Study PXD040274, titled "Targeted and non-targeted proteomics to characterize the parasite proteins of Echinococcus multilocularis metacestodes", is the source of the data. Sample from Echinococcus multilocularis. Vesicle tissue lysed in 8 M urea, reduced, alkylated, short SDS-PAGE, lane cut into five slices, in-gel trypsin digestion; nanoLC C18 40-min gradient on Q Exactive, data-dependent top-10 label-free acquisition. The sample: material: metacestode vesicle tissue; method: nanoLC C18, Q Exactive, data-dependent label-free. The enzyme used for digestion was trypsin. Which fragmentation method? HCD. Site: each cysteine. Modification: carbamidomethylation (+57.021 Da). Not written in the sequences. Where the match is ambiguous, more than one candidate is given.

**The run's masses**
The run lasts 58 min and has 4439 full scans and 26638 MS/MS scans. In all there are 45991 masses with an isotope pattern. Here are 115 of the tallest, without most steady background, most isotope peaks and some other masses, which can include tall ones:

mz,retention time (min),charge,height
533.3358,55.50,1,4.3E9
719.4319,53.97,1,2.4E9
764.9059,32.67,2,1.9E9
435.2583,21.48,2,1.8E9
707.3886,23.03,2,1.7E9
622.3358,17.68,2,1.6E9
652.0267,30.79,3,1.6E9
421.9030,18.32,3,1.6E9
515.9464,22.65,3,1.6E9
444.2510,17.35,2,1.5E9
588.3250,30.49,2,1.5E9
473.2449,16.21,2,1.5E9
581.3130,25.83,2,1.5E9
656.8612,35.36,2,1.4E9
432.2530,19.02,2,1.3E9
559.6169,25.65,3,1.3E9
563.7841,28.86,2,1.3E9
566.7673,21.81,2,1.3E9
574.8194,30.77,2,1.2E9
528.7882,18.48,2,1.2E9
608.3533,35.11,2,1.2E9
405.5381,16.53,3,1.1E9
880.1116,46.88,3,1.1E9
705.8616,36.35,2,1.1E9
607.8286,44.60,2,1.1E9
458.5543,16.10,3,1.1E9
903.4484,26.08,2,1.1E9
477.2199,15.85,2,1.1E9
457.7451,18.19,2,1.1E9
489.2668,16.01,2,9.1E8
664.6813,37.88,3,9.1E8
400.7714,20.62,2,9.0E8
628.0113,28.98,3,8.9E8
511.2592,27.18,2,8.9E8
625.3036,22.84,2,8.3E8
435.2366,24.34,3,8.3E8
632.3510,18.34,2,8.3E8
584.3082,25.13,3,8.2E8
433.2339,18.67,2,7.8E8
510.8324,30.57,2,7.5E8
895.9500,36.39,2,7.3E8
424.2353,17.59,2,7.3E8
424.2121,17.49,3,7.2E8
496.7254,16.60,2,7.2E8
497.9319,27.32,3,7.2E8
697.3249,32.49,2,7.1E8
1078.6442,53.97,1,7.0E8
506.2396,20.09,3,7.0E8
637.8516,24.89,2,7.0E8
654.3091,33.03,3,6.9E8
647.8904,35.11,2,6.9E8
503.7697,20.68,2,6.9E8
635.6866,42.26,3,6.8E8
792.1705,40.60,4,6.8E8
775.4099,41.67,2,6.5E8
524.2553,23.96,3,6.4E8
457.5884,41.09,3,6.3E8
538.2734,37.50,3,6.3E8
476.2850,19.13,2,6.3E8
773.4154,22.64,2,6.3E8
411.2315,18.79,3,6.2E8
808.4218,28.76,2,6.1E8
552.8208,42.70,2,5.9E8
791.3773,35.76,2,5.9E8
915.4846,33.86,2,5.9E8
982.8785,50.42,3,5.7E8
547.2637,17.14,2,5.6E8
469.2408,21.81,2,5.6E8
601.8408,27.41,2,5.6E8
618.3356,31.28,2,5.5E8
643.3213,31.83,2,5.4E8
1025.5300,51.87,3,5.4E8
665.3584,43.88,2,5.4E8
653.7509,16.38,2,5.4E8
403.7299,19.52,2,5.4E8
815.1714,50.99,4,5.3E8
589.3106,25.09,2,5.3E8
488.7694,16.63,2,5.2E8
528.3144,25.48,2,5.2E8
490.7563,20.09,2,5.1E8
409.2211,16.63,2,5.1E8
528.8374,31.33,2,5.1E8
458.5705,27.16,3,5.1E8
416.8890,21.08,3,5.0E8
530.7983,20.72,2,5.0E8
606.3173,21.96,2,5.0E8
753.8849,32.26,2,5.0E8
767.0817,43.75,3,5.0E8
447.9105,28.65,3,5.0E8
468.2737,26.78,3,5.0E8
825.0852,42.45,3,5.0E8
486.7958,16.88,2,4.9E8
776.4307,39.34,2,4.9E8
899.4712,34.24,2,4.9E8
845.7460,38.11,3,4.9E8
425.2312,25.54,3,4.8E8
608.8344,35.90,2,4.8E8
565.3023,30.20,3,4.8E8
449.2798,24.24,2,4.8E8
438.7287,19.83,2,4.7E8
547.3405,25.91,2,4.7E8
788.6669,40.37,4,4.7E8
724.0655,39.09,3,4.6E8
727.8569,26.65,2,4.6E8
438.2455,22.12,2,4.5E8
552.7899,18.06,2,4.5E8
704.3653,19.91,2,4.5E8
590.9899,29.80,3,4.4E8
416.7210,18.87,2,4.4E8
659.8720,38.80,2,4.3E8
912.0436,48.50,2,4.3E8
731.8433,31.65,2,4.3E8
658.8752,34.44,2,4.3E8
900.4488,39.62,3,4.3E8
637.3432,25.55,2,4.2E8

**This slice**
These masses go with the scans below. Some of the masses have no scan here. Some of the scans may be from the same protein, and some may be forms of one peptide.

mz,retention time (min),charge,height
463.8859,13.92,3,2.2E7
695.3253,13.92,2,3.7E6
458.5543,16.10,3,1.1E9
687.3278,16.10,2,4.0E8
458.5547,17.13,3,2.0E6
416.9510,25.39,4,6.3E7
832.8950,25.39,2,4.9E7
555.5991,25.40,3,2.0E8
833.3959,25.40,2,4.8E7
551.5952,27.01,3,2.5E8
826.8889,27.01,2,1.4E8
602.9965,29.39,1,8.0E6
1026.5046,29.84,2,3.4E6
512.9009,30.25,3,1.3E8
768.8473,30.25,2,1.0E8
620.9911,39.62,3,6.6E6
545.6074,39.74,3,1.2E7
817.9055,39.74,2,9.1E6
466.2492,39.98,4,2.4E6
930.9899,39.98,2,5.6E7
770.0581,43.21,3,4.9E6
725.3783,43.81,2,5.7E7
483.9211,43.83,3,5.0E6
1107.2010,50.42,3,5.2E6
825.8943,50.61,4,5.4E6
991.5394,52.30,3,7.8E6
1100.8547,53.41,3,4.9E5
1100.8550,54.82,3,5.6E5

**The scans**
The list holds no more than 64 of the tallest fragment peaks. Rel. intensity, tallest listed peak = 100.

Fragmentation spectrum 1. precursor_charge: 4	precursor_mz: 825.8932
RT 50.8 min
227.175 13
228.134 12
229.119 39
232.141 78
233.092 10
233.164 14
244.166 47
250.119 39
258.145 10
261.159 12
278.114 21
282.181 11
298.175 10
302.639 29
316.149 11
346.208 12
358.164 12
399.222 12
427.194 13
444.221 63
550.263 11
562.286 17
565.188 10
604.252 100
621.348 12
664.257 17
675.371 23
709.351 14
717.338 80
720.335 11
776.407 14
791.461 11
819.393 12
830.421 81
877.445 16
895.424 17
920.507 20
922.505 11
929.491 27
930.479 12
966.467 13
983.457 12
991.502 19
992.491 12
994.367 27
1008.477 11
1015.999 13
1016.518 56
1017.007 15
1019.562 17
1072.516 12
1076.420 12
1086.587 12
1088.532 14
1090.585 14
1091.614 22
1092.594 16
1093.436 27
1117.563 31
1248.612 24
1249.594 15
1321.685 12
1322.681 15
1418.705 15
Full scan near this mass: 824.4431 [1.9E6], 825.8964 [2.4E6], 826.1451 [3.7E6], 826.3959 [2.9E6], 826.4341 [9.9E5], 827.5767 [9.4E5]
Explained peaks:
232.14,y2 +GR
444.22,y4 +PD
604.25,y5 +C
717.34,y6 +L
830.42,y7 +L
929.49,y8 +V
1016.52,y9 +S
1117.56,y10 +T
1248.61,y11 +M
1418.71,y13 +GL
278.11,b2 +NY
565.19,b5 +DGD
664.26,b6 +V
994.37,b9 +QSD
1093.44,b10 +V
427.19,y4-NH3
1076.42,b10-NH3
250.12,a2
227.18,internal-LL
228.13,internal-VQ
258.15,internal-GSL
399.22,internal-DVIA
Sequences that fit:
1) NYDGDVQSDVIAQGYGSLGLMTSVLLCPDGR [0.99]
Source protein: Isocitrate dehydrogenase [NADP] (EmuJ_001068500, A0A068YDW6)

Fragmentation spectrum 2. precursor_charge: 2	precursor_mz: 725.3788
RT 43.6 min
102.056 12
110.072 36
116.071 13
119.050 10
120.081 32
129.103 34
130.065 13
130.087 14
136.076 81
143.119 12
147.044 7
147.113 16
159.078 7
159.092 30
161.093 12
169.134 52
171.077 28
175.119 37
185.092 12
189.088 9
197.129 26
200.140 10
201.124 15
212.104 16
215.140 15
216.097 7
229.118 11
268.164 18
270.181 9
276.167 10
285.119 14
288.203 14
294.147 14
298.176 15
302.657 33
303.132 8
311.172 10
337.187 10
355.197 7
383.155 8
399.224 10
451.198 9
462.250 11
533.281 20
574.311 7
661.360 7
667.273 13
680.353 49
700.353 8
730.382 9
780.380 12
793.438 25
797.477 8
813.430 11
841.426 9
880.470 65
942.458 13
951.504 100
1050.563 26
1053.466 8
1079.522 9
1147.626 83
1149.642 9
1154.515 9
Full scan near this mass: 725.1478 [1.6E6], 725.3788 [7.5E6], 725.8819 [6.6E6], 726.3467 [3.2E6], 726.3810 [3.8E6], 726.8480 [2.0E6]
Explained peaks:
175.12,y1 +R
276.17,y2 +T
462.25,y3 +W
533.28,y4 +A
680.35,y5 +F
793.44,y6 +I
880.47,y7 +S
951.50,y8 +A
1050.56,y9 +V
1147.63,y10 +P
574.31,y10²⁺
189.09,b2 +ST
303.13,b3 +N
171.08,b2-H2O
285.12,b3-H2O
383.16,b4-NH3
161.09,a2
159.08,internal-AS
169.13,internal-PV-CO
197.13,internal-PV
201.12,internal-SI
212.10,internal-NP
216.10,internal-TN
268.16,internal-PVA
311.17,internal-NPV
355.20,internal-PVAS
120.08,imm(F)
159.09,imm(W)
Sequences that fit:
1) STNPVASIFAWTR [0.99]
Source protein: Isocitrate dehydrogenase [NADP] (EmuJ_001068500, A0A068YDW6)

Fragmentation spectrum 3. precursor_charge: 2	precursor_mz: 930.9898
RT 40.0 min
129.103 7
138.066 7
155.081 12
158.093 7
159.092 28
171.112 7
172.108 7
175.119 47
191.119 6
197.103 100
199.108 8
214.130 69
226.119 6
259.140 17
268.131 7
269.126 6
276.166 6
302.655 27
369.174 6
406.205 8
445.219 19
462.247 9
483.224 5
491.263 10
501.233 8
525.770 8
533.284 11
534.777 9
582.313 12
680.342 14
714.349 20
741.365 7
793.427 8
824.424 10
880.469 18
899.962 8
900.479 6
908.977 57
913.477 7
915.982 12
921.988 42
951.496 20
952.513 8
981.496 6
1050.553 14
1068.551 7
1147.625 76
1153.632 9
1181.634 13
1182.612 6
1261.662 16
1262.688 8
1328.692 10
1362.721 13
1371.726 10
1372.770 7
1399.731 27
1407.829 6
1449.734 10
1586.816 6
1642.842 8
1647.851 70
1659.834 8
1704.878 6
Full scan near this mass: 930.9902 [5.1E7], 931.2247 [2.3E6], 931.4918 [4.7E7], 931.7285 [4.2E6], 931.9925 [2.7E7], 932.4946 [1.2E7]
Relative to scan 2, the neutral mass is about 411.22 Da heavier. Shared peaks include that scan's y3, y4, y5, y6, y7, y8, y9 and y10. Shifted by that mass: scan 2's b3 to 714.35 (b7 here).
Explained peaks:
175.12,y1 +R
276.17,y2 +T
462.25,y3 +W
533.28,y4 +A
680.34,y5 +F
793.43,y6 +I
880.47,y7 +S
951.50,y8 +A
1050.55,y9 +V
1147.63,y10 +P
1261.66,y11 +N
1362.72,y12 +T
1449.73,y13 +S
1647.85,y15 +PT
824.42,y15²⁺
214.13,b2 +GR
714.35,b7
406.21,b8²⁺ +P
981.50,b10 +VA
491.26,b10²⁺
1068.55,b11 +S
534.78,b11²⁺
1181.63,b12 +I
1328.69,b13 +F
1399.73,b14 +A
158.09,y1-NH3
259.14,y2-NH3
445.22,y3-NH3
197.10,b2-NH3
525.77,b11-H2O²⁺
582.31,b12-H2O²⁺
1153.63,a12
921.99,precursor-H2O²⁺
171.11,internal-VA
199.11,internal-PT
501.23,internal-PTSTN
159.09,imm(W)
Sequences that fit:
1) GRPTSTNPVASIFAWTR [0.99]
Source protein: Isocitrate dehydrogenase [NADP] (EmuJ_001068500, A0A068YDW6)

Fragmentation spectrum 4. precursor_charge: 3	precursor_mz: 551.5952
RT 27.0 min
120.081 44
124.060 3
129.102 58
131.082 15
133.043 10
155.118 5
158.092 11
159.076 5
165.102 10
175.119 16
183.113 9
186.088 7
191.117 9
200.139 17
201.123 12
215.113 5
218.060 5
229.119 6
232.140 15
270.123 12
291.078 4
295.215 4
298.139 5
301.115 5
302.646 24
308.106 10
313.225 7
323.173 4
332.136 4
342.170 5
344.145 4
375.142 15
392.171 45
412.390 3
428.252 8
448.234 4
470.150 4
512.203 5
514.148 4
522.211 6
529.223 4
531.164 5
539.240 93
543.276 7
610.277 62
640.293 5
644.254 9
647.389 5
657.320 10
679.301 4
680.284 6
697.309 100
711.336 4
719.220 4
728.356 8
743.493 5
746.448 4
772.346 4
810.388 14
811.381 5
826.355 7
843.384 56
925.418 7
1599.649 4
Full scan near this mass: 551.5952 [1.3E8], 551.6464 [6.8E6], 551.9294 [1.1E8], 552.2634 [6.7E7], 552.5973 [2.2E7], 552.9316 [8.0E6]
Explained peaks:
175.12,y1 +R
232.14,y2 +G
392.17,y3 +C
539.24,y4 +F
270.12,y4²⁺
610.28,y5 +A
697.31,y6 +S
810.39,y7 +L
925.42,y8 +D
200.14,b2 +AK
313.23,b3 +L
428.25,b4 +D
543.28,b5 +D
657.32,b6 +N
728.36,b7 +A
843.38,b8 +D
158.09,y1-NH3
215.11,y2-NH3
375.14,y3-NH3
522.21,y4-NH3
679.30,y6-H2O
680.28,y6-NH3
183.11,b2-NH3
295.22,b3-H2O
640.29,b6-NH3
826.36,b8-NH3
131.08,internal-SA-CO
159.08,internal-SA
186.09,internal-NA
201.12,internal-LS
218.06,internal-CG
229.12,internal-LD
301.12,internal-DNA
308.11,internal-FC
344.15,internal-LDD
120.08,imm(F)
133.04,imm(C(cam))
Sequences that fit:
1) AKLDDNADLSAFCGR [0.98]
Source protein: Isocitrate dehydrogenase [NADP] (EmuJ_001068500, A0A068YDW6)

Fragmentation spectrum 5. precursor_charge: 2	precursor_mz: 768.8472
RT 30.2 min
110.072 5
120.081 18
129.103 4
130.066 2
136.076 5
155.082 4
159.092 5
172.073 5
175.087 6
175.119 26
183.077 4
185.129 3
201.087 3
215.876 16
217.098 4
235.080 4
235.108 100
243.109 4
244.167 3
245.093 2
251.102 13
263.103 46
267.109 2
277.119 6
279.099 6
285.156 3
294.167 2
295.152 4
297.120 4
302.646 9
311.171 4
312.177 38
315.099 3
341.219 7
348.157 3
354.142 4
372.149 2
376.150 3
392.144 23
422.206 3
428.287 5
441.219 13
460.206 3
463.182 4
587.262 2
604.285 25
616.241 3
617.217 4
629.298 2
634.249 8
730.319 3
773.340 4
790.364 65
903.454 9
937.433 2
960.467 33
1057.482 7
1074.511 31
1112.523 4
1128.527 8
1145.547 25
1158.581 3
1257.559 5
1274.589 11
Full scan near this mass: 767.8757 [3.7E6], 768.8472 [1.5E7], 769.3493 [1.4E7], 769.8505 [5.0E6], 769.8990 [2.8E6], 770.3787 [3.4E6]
Explained peaks:
175.12,y1 +R
312.18,y2 +H
441.22,y3 +E
604.29,y4 +Y
790.36,y5 +W
903.45,y6 +I
960.47,y7 +G
1074.51,y8 +N
1145.55,y9 +A
1274.59,y10 +E
263.10,b2 +DF
392.14,b3 +E
463.18,b4 +A
634.25,b6 +NG
294.17,y2-H2O
295.15,y2-NH3
587.26,y4-NH3
773.34,y5-NH3
1057.48,y8-NH3
1128.53,y9-NH3
1257.56,y10-NH3
245.09,b2-H2O
616.24,b6-H2O
617.22,b6-NH3
235.11,a2
172.07,internal-NG
183.08,internal-EA-H2O
201.09,internal-EA
243.11,internal-ANG
267.11,internal-EH
277.12,internal-FE
285.16,internal-NGI
348.16,internal-FEA
372.15,internal-EANG
110.07,imm(H)
120.08,imm(F)
136.08,imm(Y)
159.09,imm(W)
Sequences that fit:
1) DFEANGIWYEHR [0.99]
Source protein: Isocitrate dehydrogenase [NADP] (EmuJ_001068500, A0A068YDW6)

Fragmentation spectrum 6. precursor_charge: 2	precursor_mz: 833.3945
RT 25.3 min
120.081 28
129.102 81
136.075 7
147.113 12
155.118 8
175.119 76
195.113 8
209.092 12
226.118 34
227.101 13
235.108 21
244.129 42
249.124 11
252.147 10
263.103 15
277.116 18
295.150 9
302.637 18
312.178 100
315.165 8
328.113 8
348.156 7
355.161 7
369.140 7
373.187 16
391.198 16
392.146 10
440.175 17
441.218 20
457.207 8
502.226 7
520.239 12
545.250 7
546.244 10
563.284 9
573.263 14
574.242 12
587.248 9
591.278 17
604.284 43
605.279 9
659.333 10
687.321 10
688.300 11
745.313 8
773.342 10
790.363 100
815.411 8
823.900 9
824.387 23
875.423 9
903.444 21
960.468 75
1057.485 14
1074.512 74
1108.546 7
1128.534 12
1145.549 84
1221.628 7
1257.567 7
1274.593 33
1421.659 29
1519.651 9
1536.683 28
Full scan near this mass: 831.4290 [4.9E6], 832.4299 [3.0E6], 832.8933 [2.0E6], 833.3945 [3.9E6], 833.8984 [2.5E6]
Explained peaks:
175.12,y1 +R
312.18,y2 +H
441.22,y3 +E
604.28,y4 +Y
790.36,y5 +W
903.44,y6 +I
960.47,y7 +G
1074.51,y8 +N
1145.55,y9 +A
1274.59,y10 +E
1421.66,y11 +F
1536.68,y12 +D
244.13,b2 +KD
391.20,b3 +F
520.24,b4 +E
591.28,b5 +A
875.42,b8 +NGI
295.15,y2-NH3
773.34,y5-NH3
1057.49,y8-NH3
1257.57,y10-NH3
1519.65,y12-NH3
226.12,b2-H2O
227.10,b2-NH3
373.19,b3-H2O
502.23,b4-H2O
573.26,b5-H2O
688.30,b6-NH3
745.31,b7-NH3
563.28,a5
824.39,precursor-NH3²⁺
235.11,internal-DF-CO
249.12,internal-FE-CO
263.10,internal-DF
277.12,internal-FE
348.16,internal-FEA
392.15,internal-DFE
120.08,imm(F)
136.08,imm(Y)
Sequences that fit:
1) KDFEANGIWYEHR isolated at M+1 [0.99]
Source protein: Isocitrate dehydrogenase [NADP] (EmuJ_001068500, A0A068YDW6)

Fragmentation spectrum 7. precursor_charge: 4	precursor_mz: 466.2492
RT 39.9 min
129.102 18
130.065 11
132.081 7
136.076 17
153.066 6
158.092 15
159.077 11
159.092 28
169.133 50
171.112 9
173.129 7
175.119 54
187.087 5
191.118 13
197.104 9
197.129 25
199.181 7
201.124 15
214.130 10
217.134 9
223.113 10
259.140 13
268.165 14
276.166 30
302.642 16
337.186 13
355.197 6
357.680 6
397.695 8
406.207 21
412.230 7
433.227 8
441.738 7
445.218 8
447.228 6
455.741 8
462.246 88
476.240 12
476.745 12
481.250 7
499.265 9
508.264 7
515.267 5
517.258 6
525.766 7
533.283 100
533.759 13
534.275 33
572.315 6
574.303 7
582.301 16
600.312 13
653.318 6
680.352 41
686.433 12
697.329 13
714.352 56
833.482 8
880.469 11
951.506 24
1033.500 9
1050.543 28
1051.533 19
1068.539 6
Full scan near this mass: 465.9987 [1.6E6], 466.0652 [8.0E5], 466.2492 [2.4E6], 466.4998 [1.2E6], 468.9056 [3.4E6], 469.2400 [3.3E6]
Explained peaks:
175.12,y1 +R
276.17,y2 +T
462.25,y3 +W
533.28,y4 +A
680.35,y5 +F
880.47,y7 +SI
951.51,y8 +A
214.13,b2 +GR
412.23,b4 +PT
499.27,b5 +S
600.31,b6 +T
714.35,b7 +N
357.68,b7²⁺
406.21,b8²⁺ +P
455.74,b9²⁺ +V
1068.54,b11 +AS
158.09,y1-NH3
259.14,y2-NH3
445.22,y3-NH3
223.11,y3-NH3²⁺
197.10,b2-NH3
481.25,b5-H2O
582.30,b6-H2O
697.33,b7-NH3
397.70,b8-NH3²⁺
447.23,b9-NH3²⁺
525.77,b11-H2O²⁺
572.32,a6
159.08,internal-AS
169.13,internal-PV-CO
171.11,internal-VA
173.13,internal-SI-CO
197.13,internal-PV
201.12,internal-SI
268.17,internal-PVA
355.20,internal-PVAS
159.09,imm(W)
Sequences that fit:
1) GRPTSTNPVASIFAWTR isolated at M+1 [0.99]
Source protein: Isocitrate dehydrogenase [NADP] (EmuJ_001068500, A0A068YDW6)

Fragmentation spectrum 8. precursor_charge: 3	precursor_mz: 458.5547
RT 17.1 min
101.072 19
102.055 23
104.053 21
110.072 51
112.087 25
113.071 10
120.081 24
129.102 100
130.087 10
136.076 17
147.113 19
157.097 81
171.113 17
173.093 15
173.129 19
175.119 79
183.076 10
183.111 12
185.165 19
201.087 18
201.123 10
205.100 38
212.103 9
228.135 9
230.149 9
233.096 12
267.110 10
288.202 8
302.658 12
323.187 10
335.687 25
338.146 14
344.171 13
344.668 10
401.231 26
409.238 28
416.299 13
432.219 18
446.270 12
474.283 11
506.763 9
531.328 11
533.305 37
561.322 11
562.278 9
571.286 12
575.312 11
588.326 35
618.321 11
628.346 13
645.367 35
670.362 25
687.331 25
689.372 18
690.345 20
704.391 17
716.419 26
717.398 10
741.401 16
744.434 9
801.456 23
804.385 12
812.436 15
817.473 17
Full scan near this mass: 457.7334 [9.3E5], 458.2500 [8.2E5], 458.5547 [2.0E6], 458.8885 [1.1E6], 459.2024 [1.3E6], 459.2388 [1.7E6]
Explained peaks:
175.12,y1 +R
533.31,y5
670.36,y6 +H
335.69,y6²⁺
741.40,y7 +A
812.44,y8 +A
506.76,y10²⁺ +AE
571.29,y11²⁺ +E
233.10,b2 +TM
562.28,y11-H2O²⁺
205.10,a2
687.33,precursor²⁺
102.06,imm(E)
104.05,imm(M)
110.07,imm(H)
112.09,imm(R-NH3)
Sequences that fit:
1) TMEAEAAHGTVTR [0.99]
Source protein: Isocitrate dehydrogenase [NADP] (EmuJ_001068500, A0A068YDW6)
Probably mixed in: LGVNDKLR (2+), giving b2 171.11, y2 288.20, y3 416.30, y4 531.33, y5 645.37, y6 744.43, y7 801.46

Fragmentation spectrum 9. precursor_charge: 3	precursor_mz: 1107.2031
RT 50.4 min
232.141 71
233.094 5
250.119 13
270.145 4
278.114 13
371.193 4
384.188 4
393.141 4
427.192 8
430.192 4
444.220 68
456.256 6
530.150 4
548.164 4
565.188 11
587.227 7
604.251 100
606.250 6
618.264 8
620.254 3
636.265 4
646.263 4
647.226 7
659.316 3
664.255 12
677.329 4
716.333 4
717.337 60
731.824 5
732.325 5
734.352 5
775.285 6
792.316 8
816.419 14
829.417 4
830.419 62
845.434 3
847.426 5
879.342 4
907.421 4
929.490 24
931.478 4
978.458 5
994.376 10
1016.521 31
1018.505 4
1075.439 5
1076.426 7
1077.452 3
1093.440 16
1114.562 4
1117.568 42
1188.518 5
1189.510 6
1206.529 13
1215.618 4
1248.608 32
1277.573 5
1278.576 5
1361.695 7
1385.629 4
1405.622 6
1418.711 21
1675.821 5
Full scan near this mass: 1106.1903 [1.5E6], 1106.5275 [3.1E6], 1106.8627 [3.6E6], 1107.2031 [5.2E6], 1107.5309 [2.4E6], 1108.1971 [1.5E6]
Explained peaks:
232.14,y2 +GR
444.22,y4 +PD
604.25,y5 +C
717.34,y6 +L
830.42,y7 +L
929.49,y8 +V
1016.52,y9 +S
1117.57,y10 +T
278.11,b2 +NY
393.14,b3 +D
565.19,b5 +GD
664.26,b6 +V
792.32,b7 +Q
879.34,b8 +S
994.38,b9 +D
1093.44,b10 +V
1206.53,b11 +I
1277.57,b12 +A
1405.62,b13 +Q
427.19,y4-NH3
587.23,y5-NH3
548.16,b5-NH3
647.23,b6-NH3
775.29,b7-NH3
1075.44,b10-H2O
1076.43,b10-NH3
1188.52,b11-H2O
1189.51,b11-NH3
250.12,a2
636.27,a6
430.19,internal-DVQS
1278.58,b12 M+1
Sequences that fit:
1) NYDGDVQSDVIAQGYGSLGLM[Oxidation]TSVLLCPDGR isolated at M+3 [0.90]
Source protein: Isocitrate dehydrogenase [NADP] (EmuJ_001068500, A0A068YDW6)

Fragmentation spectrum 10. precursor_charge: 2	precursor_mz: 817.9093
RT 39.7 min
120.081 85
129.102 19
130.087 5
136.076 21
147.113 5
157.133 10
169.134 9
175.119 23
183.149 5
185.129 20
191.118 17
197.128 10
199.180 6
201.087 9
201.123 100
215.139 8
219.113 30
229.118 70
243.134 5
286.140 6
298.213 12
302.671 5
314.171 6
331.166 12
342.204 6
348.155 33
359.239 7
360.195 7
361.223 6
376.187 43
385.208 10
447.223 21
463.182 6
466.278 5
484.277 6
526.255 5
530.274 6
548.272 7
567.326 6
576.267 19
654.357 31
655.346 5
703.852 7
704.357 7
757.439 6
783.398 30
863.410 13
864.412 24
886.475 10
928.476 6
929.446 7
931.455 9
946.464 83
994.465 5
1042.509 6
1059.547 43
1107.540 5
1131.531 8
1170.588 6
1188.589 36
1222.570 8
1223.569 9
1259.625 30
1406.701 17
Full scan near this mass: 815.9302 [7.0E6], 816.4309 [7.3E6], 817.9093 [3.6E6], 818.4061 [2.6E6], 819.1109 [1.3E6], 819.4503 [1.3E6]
Explained peaks:
147.11,y1 +K
466.28,y3 +YR
567.33,y4 +T
654.36,y5 +S
783.40,y6 +E
946.46,y7 +Y
1059.55,y8 +I
530.27,y8²⁺
1188.59,y9 +E
1259.63,y10 +A
1406.70,y11 +F
703.85,y11²⁺
229.12,b2 +DI
376.19,b3 +F
447.22,b4 +A
576.27,b5 +E
129.10,y1-H2O
130.09,y1-NH3
1170.59,y9-H2O
201.12,a2
548.27,a5
191.12,internal-FA-CO
201.09,internal-AE
215.14,internal-EI-CO
219.11,internal-FA
243.13,internal-EI
314.17,internal-AEI
348.16,internal-FAE
120.08,imm(F)
136.08,imm(Y)
704.36,y11²⁺ M+1
Sequences that fit:
1) DIFAEIYESTYRK [0.99]
Source protein: Isocitrate dehydrogenase [NADP] (EmuJ_001068500, A0A068YDW6)

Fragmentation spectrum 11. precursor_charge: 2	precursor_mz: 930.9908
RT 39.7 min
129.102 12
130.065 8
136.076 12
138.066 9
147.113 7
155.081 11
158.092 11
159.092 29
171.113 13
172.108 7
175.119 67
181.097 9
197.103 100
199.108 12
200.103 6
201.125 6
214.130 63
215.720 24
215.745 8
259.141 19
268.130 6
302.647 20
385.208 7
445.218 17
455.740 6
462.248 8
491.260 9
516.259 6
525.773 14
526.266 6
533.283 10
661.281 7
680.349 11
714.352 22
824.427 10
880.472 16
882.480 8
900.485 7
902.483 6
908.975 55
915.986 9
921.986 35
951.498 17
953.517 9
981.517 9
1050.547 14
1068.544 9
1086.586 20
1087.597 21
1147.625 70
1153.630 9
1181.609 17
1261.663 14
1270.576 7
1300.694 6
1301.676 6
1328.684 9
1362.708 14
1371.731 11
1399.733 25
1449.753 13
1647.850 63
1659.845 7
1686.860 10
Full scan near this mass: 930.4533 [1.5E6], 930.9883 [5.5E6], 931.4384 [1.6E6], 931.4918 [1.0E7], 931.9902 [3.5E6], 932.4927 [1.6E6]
Same precursor as scan 3 and at about the same time. Shared peaks include that scan's y7, y8, y10, y11, y12, y13, y15 and y15²⁺.
Explained peaks:
175.12,y1 +R
462.25,y3 +WT
533.28,y4 +A
680.35,y5 +F
880.47,y7 +SI
951.50,y8 +A
1147.63,y10 +PV
1261.66,y11 +N
1362.71,y12 +T
1449.75,y13 +S
1647.85,y15 +PT
824.43,y15²⁺
902.48,y16²⁺ +R
214.13,b2 +GR
714.35,b7
455.74,b9²⁺ +PV
981.52,b10 +A
491.26,b10²⁺
1068.54,b11 +S
1328.68,b13 +IF
1399.73,b14 +A
1686.86,b16 +WT
158.09,y1-NH3
259.14,y2-NH3
445.22,y3-NH3
516.26,y4-NH3
197.10,b2-NH3
1050.55,b11-H2O
525.77,b11-H2O²⁺
526.27,b11-NH3²⁺
953.52,a10
1300.69,a13
1371.73,a14
921.99,precursor-H2O²⁺
171.11,internal-VA
181.10,internal-PT-H2O
199.11,internal-PT
201.13,internal-SI
159.09,imm(W)
Sequences that fit:
1) GRPTSTNPVASIFAWTR [0.99]
Source protein: Isocitrate dehydrogenase [NADP] (EmuJ_001068500, A0A068YDW6)

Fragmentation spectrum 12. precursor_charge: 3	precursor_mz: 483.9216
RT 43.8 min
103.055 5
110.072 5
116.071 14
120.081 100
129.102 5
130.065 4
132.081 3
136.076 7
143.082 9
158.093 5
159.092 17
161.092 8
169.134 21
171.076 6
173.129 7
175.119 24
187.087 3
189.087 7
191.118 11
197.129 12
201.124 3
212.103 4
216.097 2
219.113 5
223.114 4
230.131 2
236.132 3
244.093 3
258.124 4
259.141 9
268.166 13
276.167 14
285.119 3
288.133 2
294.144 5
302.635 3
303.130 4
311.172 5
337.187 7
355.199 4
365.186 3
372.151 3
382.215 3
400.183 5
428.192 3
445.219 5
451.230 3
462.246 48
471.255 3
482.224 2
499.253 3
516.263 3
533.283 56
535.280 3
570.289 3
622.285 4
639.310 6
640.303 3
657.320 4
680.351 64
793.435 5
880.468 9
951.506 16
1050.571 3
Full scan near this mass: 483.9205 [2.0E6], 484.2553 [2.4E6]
Same neutral mass as scan 2, in a different charge state and at about the same time. Shared peaks include that scan's y2, y3, y4, y5, y6, y7, y8 and y9.
Explained peaks:
175.12,y1 +R
276.17,y2 +T
462.25,y3 +W
533.28,y4 +A
680.35,y5 +F
793.44,y6 +I
880.47,y7 +S
951.51,y8 +A
1050.57,y9 +V
189.09,b2 +ST
303.13,b3 +N
400.18,b4 +P
499.25,b5 +V
570.29,b6 +A
657.32,b7 +S
158.09,y1-NH3
259.14,y2-NH3
445.22,y3-NH3
223.11,y3-NH3²⁺
171.08,b2-H2O
285.12,b3-H2O
482.22,b5-NH3
639.31,b7-H2O
161.09,a2
471.26,a5
169.13,internal-PV-CO
173.13,internal-SI-CO
191.12,internal-FA-CO
197.13,internal-PV
201.12,internal-SI
212.10,internal-NP
216.10,internal-TN
219.11,internal-FA
230.13,internal-AW-CO
258.12,internal-AW
268.17,internal-PVA
288.13,internal-WT
311.17,internal-NPV
355.20,internal-PVAS
120.08,imm(F)
159.09,imm(W)
Sequences that fit:
1) STNPVASIFAWTR [0.99]
Source protein: Isocitrate dehydrogenase [NADP] (EmuJ_001068500, A0A068YDW6)

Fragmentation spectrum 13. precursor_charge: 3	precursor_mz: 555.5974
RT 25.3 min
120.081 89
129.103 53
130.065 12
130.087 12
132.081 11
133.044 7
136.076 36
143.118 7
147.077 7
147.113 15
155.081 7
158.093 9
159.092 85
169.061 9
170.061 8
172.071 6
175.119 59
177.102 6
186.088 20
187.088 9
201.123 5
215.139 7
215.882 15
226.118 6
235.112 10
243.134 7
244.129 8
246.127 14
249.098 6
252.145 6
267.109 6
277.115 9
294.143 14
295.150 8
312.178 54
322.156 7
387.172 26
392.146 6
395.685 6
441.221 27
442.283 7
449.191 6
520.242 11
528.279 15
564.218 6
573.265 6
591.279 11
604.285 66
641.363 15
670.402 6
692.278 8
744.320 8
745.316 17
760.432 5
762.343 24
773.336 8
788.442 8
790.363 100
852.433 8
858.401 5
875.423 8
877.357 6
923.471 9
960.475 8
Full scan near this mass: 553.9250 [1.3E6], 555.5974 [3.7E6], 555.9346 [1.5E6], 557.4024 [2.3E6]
Against scan 5, this peptide measures about 128.09 Da heavier. Recurring here: that scan's y1, y2, y3, y4, y5 and y7. Moved by the same mass: scan 5's b3 to 520.24 (b4 here), b4 to 591.28 (b5 here), b6 to 762.34 (b7 here).
Explained peaks:
175.12,y1 +R
312.18,y2 +H
441.22,y3 +E
604.29,y4 +Y
790.36,y5 +W
395.69,y5²⁺
960.48,y7 +GI
244.13,b2 +KD
520.24,b4 +FE
591.28,b5 +A
762.34,b7 +NG
875.42,b8 +I
158.09,y1-NH3
295.15,y2-NH3
773.34,y5-NH3
387.17,y5-NH3²⁺
226.12,b2-H2O
573.27,b5-H2O
745.32,b7-NH3
858.40,b8-NH3
172.07,internal-NG
186.09,internal-AN
249.10,internal-EH-H2O
267.11,internal-EH
392.15,internal-DFE
120.08,imm(F)
136.08,imm(Y)
159.09,imm(W)
Sequences that fit:
1) KDFEANGIWYEHR [0.99]
Source protein: Isocitrate dehydrogenase [NADP] (EmuJ_001068500, A0A068YDW6)

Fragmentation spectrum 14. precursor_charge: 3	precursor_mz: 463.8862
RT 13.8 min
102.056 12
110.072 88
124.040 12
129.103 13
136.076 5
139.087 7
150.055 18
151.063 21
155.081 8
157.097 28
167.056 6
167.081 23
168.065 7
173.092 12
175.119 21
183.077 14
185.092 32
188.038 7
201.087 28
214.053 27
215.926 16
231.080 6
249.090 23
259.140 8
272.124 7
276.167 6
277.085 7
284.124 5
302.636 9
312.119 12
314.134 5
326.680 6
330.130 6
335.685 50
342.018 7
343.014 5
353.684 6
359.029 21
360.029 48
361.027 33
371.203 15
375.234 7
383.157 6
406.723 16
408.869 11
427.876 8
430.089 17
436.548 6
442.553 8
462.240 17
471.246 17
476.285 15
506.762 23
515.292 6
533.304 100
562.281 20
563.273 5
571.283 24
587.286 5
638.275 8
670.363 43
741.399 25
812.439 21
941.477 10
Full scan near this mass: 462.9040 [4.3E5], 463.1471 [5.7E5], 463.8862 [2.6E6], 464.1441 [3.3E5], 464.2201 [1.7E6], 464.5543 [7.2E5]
Relative to scan 8, this peptide measures about 15.99 Da heavier. Shared peaks include scan 8's y1, y5, y6, y6²⁺, y7, y8, y10²⁺ and y11²⁺. Moved by the same mass: scan 8's b2 to 249.09.
Explained peaks:
175.12,y1 +R
276.17,y2 +T
375.23,y3 +V
476.29,y4 +T
533.30,y5 +G
670.36,y6 +H
335.69,y6²⁺
741.40,y7 +A
371.20,y7²⁺
812.44,y8 +A
406.72,y8²⁺
941.48,y9 +E
471.25,y9²⁺
506.76,y10²⁺ +A
571.28,y11²⁺ +E
249.09,b2 +TM[Oxidation]
259.14,y2-NH3
515.29,y5-H2O
326.68,y6-H2O²⁺
462.24,y9-H2O²⁺
562.28,y11-H2O²⁺
185.09,b2-CH4SO
231.08,b2-H2O
314.13,b3-CH4SO
442.55,precursor-CH4SO³⁺
173.09,internal-EA-CO
183.08,internal-EA-H2O
201.09,internal-EA
272.12,internal-AEA
277.09,internal-M[Oxidation]E
312.12,internal-EAE-H2O
330.13,internal-EAE
102.06,imm(E)
110.07,imm(H)
Sequences that fit:
1) TM[Oxidation]EAEAAHGTVTR [0.99]
Source protein: Isocitrate dehydrogenase [NADP] (EmuJ_001068500, A0A068YDW6)

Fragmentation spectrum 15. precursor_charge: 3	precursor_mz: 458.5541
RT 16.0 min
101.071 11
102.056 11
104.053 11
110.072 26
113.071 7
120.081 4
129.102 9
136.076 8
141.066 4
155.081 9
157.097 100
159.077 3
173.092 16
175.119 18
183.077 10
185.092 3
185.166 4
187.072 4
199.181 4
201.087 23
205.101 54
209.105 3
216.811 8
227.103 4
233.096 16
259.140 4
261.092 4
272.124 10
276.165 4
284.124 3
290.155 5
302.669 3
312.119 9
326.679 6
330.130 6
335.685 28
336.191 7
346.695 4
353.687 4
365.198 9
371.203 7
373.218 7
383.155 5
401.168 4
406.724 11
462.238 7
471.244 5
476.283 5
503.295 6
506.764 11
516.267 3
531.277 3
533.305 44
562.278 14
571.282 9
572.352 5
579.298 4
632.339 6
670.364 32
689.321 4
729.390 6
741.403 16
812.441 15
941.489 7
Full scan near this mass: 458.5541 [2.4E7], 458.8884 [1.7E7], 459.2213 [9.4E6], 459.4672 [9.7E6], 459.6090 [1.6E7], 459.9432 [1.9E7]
The same precursor as scan 8. The peaks in common include that scan's y1, y5, y6, y6²⁺, y7, y8, y10²⁺ and y11²⁺.
Explained peaks:
175.12,y1 +R
276.17,y2 +T
476.28,y4 +TV
533.31,y5 +G
670.36,y6 +H
335.69,y6²⁺
741.40,y7 +A
371.20,y7²⁺
812.44,y8 +A
406.72,y8²⁺
941.49,y9 +E
471.24,y9²⁺
506.76,y10²⁺ +A
571.28,y11²⁺ +E
233.10,b2 +TM
259.14,y2-NH3
326.68,y6-H2O²⁺
462.24,y9-H2O²⁺
562.28,y11-H2O²⁺
205.10,a2
141.07,internal-GT-H2O
159.08,internal-GT
173.09,internal-EA-CO
183.08,internal-EA-H2O
201.09,internal-EA
209.11,internal-AH
261.09,internal-ME
272.12,internal-AEA
312.12,internal-EAE-H2O
330.13,internal-EAE
401.17,internal-EAEA
102.06,imm(E)
104.05,imm(M)
110.07,imm(H)
Sequences that fit:
1) TMEAEAAHGTVTR [0.99]
Source protein: Isocitrate dehydrogenase [NADP] (EmuJ_001068500, A0A068YDW6)

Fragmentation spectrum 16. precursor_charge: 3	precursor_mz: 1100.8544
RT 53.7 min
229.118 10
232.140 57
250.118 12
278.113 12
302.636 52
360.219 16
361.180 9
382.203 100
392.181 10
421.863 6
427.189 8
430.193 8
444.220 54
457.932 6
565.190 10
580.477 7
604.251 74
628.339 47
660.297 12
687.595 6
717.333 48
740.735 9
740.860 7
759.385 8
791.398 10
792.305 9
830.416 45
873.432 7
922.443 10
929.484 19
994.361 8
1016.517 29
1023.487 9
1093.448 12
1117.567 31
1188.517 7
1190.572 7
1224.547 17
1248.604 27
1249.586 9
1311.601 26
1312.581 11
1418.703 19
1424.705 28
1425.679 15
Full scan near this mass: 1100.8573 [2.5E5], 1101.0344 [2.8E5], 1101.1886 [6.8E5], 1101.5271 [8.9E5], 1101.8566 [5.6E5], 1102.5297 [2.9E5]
The same neutral mass as scan 1, at another charge, but 3 min later. Shared peaks include that scan's y5, y6, y7, y8, y9, y10, y11 and y13.
Explained peaks:
232.14,y2 +GR
444.22,y4 +PD
604.25,y5 +C
717.33,y6 +L
830.42,y7 +L
929.48,y8 +V
1016.52,y9 +S
1117.57,y10 +T
1248.60,y11 +M
1418.70,y13 +GL
278.11,b2 +NY
565.19,b5 +DGD
1093.45,b10
427.19,y4-NH3
1188.52,b11-H2O
250.12,a2
430.19,internal-DVQS
Sequences that fit:
1) NYDGDVQSDVIAQGYGSLGLMTSVLLCPDGR [0.99]
Source protein: Isocitrate dehydrogenase [NADP] (EmuJ_001068500, A0A068YDW6)

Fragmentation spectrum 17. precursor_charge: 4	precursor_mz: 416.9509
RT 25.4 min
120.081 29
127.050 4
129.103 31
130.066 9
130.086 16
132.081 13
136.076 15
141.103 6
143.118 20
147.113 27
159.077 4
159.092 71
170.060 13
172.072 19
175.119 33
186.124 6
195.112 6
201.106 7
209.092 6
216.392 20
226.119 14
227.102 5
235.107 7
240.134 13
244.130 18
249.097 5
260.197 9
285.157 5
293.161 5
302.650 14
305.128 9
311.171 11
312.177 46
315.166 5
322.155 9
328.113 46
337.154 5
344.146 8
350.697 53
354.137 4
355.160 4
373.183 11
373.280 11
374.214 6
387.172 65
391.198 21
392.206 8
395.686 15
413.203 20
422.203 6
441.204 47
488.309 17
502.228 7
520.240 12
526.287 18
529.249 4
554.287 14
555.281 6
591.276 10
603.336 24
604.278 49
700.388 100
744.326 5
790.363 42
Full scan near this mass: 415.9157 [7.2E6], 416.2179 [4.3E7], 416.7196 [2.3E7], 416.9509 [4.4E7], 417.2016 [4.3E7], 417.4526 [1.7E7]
Same neutral mass as scan 13, in a different charge state and at about the same time. Shared peaks include scan 13's b2, b4, b5, y1, y2, y4, y5 and y5²⁺.
Explained peaks:
175.12,y1 +R
312.18,y2 +H
604.28,y4 +YE
790.36,y5 +W
395.69,y5²⁺
244.13,b2 +KD
391.20,b3 +F
520.24,b4 +E
591.28,b5 +A
387.17,y5-NH3²⁺
529.25,y8-NH3²⁺
226.12,b2-H2O
227.10,b2-NH3
373.18,b3-H2O
502.23,b4-H2O
744.33,b7-H2O
172.07,internal-NG
285.16,internal-NGI
120.08,imm(F)
136.08,imm(Y)
159.09,imm(W)
Sequences that fit:
1) KDFEANGIWYEHR [0.99]
Source protein: Isocitrate dehydrogenase [NADP] (EmuJ_001068500, A0A068YDW6)
Probably mixed in: MPDDLLK (2+), giving y1 147.11, y2 260.20, y3 373.28, y4 488.31, y5 603.34, y6 700.39

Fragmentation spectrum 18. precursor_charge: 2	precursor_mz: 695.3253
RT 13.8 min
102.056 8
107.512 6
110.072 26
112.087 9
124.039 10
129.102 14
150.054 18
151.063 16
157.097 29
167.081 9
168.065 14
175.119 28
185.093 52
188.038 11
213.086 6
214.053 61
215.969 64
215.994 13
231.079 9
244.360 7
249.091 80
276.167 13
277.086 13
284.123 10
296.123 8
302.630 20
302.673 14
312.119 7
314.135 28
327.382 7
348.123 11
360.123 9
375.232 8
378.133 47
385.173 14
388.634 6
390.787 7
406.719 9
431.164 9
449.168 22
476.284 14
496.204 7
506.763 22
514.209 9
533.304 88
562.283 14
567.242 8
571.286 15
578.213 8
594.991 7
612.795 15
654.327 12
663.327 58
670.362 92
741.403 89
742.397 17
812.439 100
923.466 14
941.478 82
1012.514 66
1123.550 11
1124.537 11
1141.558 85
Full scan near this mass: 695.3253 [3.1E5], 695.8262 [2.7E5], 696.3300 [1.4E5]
Same neutral mass as scan 14, in a different charge state and at about the same time. Shared peaks include that scan's y5, y6, y7, y8, y8²⁺, y9, y10²⁺ and y11²⁺.
Explained peaks:
175.12,y1 +R
276.17,y2 +T
375.23,y3 +V
476.28,y4 +T
533.30,y5 +G
670.36,y6 +H
741.40,y7 +A
812.44,y8 +A
406.72,y8²⁺
941.48,y9 +E
1012.51,y10 +A
506.76,y10²⁺
1141.56,y11 +E
571.29,y11²⁺
249.09,b2 +TM[Oxidation]
378.13,b3 +E
449.17,b4 +A
578.21,b5 +E
923.47,y9-H2O
1123.55,y11-H2O
1124.54,y11-NH3
562.28,y11-H2O²⁺
185.09,b2-CH4SO
231.08,b2-H2O
314.14,b3-CH4SO
360.12,b3-H2O
385.17,b4-CH4SO
431.16,b4-H2O
663.33,precursor-CH4SO²⁺
277.09,internal-M[Oxidation]E
348.12,internal-M[Oxidation]EA
102.06,imm(E)
110.07,imm(H)
112.09,imm(R-NH3)
Sequences that fit:
1) TM[Oxidation]EAEAAHGTVTR [0.99]
Source protein: Isocitrate dehydrogenase [NADP] (EmuJ_001068500, A0A068YDW6)

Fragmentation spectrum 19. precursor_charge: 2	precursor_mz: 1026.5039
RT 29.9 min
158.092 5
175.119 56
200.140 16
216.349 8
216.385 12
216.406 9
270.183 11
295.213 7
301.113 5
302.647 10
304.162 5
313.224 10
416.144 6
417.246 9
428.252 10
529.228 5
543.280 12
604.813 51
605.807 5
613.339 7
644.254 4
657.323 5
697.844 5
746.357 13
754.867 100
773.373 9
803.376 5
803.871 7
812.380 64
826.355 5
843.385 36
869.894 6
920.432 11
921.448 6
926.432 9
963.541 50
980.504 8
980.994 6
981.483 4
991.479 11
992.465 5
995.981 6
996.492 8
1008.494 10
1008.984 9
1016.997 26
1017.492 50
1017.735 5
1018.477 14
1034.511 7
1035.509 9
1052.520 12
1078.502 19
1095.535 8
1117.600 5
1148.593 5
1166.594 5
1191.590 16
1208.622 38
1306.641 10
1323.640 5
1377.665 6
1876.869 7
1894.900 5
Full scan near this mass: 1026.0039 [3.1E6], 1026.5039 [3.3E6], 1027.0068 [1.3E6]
Explained peaks:
175.12,y1 +R
304.16,y2 +E
417.25,y3 +L
1095.54,y9
1208.62,y10 +L
604.81,y10²⁺
1323.64,y11 +D
697.84,y12²⁺ +A
754.87,y13²⁺ +N
812.38,y14²⁺ +D
869.89,y15²⁺ +D
926.43,y16²⁺ +L
200.14,b2 +AK
313.22,b3 +L
428.25,b4 +D
543.28,b5 +D
657.32,b6 +N
843.39,b8 +AD
158.09,y1-NH3
613.34,y5-NH3
773.37,y6-NH3
991.48,y8-NH3
1078.50,y9-NH3
1191.59,y10-NH3
1377.67,y12-NH3
746.36,y13-NH3²⁺
803.38,y14-H2O²⁺
803.87,y14-NH3²⁺
981.48,y17-H2O²⁺
295.21,b3-H2O
826.36,b8-NH3
1017.00,precursor-H2O²⁺
1017.49,precursor-NH3²⁺
301.11,internal-DNA
416.14,internal-DDNA
Sequences that fit:
1) AKLDDNADLSAFCGRLER isolated at M+1 [0.99]
Source protein: Isocitrate dehydrogenase [NADP] (EmuJ_001068500, A0A068YDW6)

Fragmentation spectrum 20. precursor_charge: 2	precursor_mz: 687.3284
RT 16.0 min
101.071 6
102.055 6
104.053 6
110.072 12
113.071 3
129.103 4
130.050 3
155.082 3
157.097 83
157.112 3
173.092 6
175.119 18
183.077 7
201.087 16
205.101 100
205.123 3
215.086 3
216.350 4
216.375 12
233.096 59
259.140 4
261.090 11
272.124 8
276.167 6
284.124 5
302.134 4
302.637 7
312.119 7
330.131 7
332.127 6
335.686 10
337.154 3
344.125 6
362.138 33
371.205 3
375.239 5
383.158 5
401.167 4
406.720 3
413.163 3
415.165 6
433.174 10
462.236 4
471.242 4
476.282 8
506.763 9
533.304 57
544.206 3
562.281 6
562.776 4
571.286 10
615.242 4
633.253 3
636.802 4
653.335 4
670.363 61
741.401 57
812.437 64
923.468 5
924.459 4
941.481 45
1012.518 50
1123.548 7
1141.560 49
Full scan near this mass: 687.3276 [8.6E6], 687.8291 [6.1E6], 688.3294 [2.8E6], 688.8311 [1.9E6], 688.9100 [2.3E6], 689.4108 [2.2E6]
Same neutral mass as scan 8, at another charge. The peaks in common include that scan's y1, y5, y6, y6²⁺, y7, y8, y10²⁺ and y11²⁺.
Explained peaks:
175.12,y1 +R
276.17,y2 +T
375.24,y3 +V
476.28,y4 +T
533.30,y5 +G
670.36,y6 +H
335.69,y6²⁺
741.40,y7 +A
371.21,y7²⁺
812.44,y8 +A
406.72,y8²⁺
941.48,y9 +E
471.24,y9²⁺
1012.52,y10 +A
506.76,y10²⁺
1141.56,y11 +E
571.29,y11²⁺
636.80,y12²⁺ +M
233.10,b2 +TM
362.14,b3 +E
433.17,b4 +A
633.25,b6 +EA
259.14,y2-NH3
653.34,y6-NH3
923.47,y9-H2O
924.46,y9-NH3
462.24,y9-H2O²⁺
1123.55,y11-H2O
562.28,y11-H2O²⁺
562.78,y11-NH3²⁺
215.09,b2-H2O
344.13,b3-H2O
415.17,b4-H2O
544.21,b5-H2O
615.24,b6-H2O
205.10,a2
173.09,internal-EA-CO
183.08,internal-EA-H2O
201.09,internal-EA
261.09,internal-ME
272.12,internal-AEA
312.12,internal-EAE-H2O
330.13,internal-EAE
332.13,internal-MEA
401.17,internal-EAEA
102.06,imm(E)
104.05,imm(M)
110.07,imm(H)
Sequences that fit:
1) TMEAEAAHGTVTR [0.99]
Source protein: Isocitrate dehydrogenase [NADP] (EmuJ_001068500, A0A068YDW6)

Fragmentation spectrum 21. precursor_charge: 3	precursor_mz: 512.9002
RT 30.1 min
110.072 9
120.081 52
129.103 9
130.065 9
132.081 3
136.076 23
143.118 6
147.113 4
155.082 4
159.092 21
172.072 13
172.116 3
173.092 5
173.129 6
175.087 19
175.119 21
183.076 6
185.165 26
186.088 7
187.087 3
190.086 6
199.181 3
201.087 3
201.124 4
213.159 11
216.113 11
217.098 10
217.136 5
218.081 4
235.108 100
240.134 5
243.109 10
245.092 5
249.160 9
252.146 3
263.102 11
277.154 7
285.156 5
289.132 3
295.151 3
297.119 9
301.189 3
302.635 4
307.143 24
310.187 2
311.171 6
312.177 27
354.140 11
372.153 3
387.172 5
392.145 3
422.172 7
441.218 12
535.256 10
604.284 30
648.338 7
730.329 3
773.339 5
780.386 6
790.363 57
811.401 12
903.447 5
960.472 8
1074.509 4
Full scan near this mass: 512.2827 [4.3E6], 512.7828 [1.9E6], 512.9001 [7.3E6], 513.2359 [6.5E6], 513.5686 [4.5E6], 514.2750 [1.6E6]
Same neutral mass as scan 5, in a different charge state and at about the same time. Recurring here: that scan's y1, y2, y3, y4, y5, y6, y7 and y8.
Explained peaks:
175.12,y1 +R
312.18,y2 +H
441.22,y3 +E
604.28,y4 +Y
790.36,y5 +W
903.45,y6 +I
960.47,y7 +G
1074.51,y8 +N
263.10,b2 +DF
392.15,b3 +E
295.15,y2-NH3
773.34,y5-NH3
387.17,y5-NH3²⁺
245.09,b2-H2O
235.11,a2
172.07,internal-NG
173.09,internal-EA-CO
183.08,internal-EA-H2O
186.09,internal-AN
201.09,internal-EA
243.11,internal-ANG
285.16,internal-NGI
372.15,internal-EANG
110.07,imm(H)
120.08,imm(F)
136.08,imm(Y)
159.09,imm(W)
Sequences that fit:
1) DFEANGIWYEHR [0.99]
Source protein: Isocitrate dehydrogenase [NADP] (EmuJ_001068500, A0A068YDW6)
Probably mixed in: VLYLIDCK (2+), giving y1 147.11, b2 213.16, y2 307.14, y3 422.17, y4 535.26, y5 648.34, y6 811.40

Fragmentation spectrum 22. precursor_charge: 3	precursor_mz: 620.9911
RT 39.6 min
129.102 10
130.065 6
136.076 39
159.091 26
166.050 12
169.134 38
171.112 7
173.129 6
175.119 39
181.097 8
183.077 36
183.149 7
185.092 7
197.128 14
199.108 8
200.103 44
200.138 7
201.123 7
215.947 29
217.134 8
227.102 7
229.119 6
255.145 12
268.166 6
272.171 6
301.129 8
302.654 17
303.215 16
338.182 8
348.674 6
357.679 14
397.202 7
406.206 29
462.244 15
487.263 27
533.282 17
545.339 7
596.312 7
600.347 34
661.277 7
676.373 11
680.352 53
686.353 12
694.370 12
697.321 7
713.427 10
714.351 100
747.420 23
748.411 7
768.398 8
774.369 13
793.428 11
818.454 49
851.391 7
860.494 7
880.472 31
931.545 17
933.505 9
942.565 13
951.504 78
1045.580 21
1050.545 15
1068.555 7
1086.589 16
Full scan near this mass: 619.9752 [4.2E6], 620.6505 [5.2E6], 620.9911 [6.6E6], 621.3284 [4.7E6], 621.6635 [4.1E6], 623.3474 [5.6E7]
Same neutral mass as scan 3, in a different charge state and at about the same time. The peaks in common include scan 3's b11, y1, y3, y4, y5, y6, y7 and y8.
Explained peaks:
175.12,y1 +R
462.24,y3 +WT
533.28,y4 +A
680.35,y5 +F
793.43,y6 +I
880.47,y7 +S
951.50,y8 +A
714.35,b7
357.68,b7²⁺
406.21,b8²⁺ +P
1068.56,b11 +VAS
933.51,y8-H2O
697.32,b7-NH3
348.67,b7-H2O²⁺
397.20,b8-H2O²⁺
1050.55,b11-H2O
686.35,a7
169.13,internal-PV-CO
171.11,internal-VA
173.13,internal-SI-CO
181.10,internal-PT-H2O
197.13,internal-PV
199.11,internal-PT
201.12,internal-SI
268.17,internal-PVA
159.09,imm(W)
Sequences that fit:
1) GRPTSTNPVASIFAWTR [0.90]
Source protein: Isocitrate dehydrogenase [NADP] (EmuJ_001068500, A0A068YDW6)

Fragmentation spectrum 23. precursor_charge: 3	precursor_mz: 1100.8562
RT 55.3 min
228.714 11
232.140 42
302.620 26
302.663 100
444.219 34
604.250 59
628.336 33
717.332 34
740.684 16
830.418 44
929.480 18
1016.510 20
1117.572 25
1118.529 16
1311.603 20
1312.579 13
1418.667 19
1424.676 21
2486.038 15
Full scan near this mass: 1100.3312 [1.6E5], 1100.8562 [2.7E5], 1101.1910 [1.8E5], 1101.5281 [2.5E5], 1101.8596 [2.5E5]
Same neutral mass as scan 1, at another charge, but 5 min later. The peaks in common include scan 1's y2, y4, y5, y6, y7, y8, y9 and y10.
Explained peaks:
232.14,y2 +GR
444.22,y4 +PD
604.25,y5 +C
717.33,y6 +L
830.42,y7 +L
929.48,y8 +V
1016.51,y9 +S
1117.57,y10 +T
Sequences that fit:
1) NYDGDVQSDVIAQGYGSLGLMTSVLLCPDGR [0.90]
Source protein: Isocitrate dehydrogenase [NADP] (EmuJ_001068500, A0A068YDW6)

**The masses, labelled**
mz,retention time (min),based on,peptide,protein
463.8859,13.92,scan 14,TM[Oxidation]EAEAAHGTVTR,Isocitrate dehydrogenase [NADP] (A0A068YDW6)
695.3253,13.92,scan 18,TM[Oxidation]EAEAAHGTVTR,Isocitrate dehydrogenase [NADP] (A0A068YDW6)
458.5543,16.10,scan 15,TMEAEAAHGTVTR,Isocitrate dehydrogenase [NADP] (A0A068YDW6)
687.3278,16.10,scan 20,TMEAEAAHGTVTR,Isocitrate dehydrogenase [NADP] (A0A068YDW6)
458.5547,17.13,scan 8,TMEAEAAHGTVTR,Isocitrate dehydrogenase [NADP] (A0A068YDW6)
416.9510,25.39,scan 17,KDFEANGIWYEHR,Isocitrate dehydrogenase [NADP] (A0A068YDW6)
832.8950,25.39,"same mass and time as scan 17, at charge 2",KDFEANGIWYEHR,Isocitrate dehydrogenase [NADP] (A0A068YDW6)
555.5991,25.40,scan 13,KDFEANGIWYEHR,Isocitrate dehydrogenase [NADP] (A0A068YDW6)
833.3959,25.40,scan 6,KDFEANGIWYEHR isolated at M+1,Isocitrate dehydrogenase [NADP] (A0A068YDW6)
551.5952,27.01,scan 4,AKLDDNADLSAFCGR,Isocitrate dehydrogenase [NADP] (A0A068YDW6)
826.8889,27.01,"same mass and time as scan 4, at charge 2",AKLDDNADLSAFCGR,Isocitrate dehydrogenase [NADP] (A0A068YDW6)
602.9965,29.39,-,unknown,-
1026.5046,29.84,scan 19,AKLDDNADLSAFCGRLER isolated at M+1,Isocitrate dehydrogenase [NADP] (A0A068YDW6)
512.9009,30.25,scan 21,DFEANGIWYEHR,Isocitrate dehydrogenase [NADP] (A0A068YDW6)
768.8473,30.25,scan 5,DFEANGIWYEHR,Isocitrate dehydrogenase [NADP] (A0A068YDW6)
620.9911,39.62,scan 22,GRPTSTNPVASIFAWTR,Isocitrate dehydrogenase [NADP] (A0A068YDW6)
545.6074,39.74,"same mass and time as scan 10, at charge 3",DIFAEIYESTYRK,Isocitrate dehydrogenase [NADP] (A0A068YDW6)
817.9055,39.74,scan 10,DIFAEIYESTYRK,Isocitrate dehydrogenase [NADP] (A0A068YDW6)
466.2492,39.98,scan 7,GRPTSTNPVASIFAWTR isolated at M+1,Isocitrate dehydrogenase [NADP] (A0A068YDW6)
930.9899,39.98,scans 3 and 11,GRPTSTNPVASIFAWTR,Isocitrate dehydrogenase [NADP] (A0A068YDW6)
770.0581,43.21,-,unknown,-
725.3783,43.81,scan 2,STNPVASIFAWTR,Isocitrate dehydrogenase [NADP] (A0A068YDW6)
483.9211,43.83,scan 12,STNPVASIFAWTR,Isocitrate dehydrogenase [NADP] (A0A068YDW6)
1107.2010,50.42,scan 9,NYDGDVQSDVIAQGYGSLGLM[Oxidation]TSVLLCPDGR isolated at M+3,Isocitrate dehydrogenase [NADP] (A0A068YDW6)
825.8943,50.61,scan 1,NYDGDVQSDVIAQGYGSLGLMTSVLLCPDGR,Isocitrate dehydrogenase [NADP] (A0A068YDW6)
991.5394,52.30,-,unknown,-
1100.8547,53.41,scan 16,NYDGDVQSDVIAQGYGSLGLMTSVLLCPDGR,Isocitrate dehydrogenase [NADP] (A0A068YDW6)
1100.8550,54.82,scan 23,NYDGDVQSDVIAQGYGSLGLMTSVLLCPDGR,Isocitrate dehydrogenase [NADP] (A0A068YDW6)

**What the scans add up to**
- Scans 1, 2, 3, 4, 5, 6, 7, 8, 9, 10, 11, 12, 13, 14, 15, 16, 17, 18, 19, 20, 21, 22 and 23: 9 peptides of Isocitrate dehydrogenase [NADP] (EmuJ_001068500, A0A068YDW6). These scans cover residues 235-259, 281-324, 332-348 and 354-371 of its 419 residues.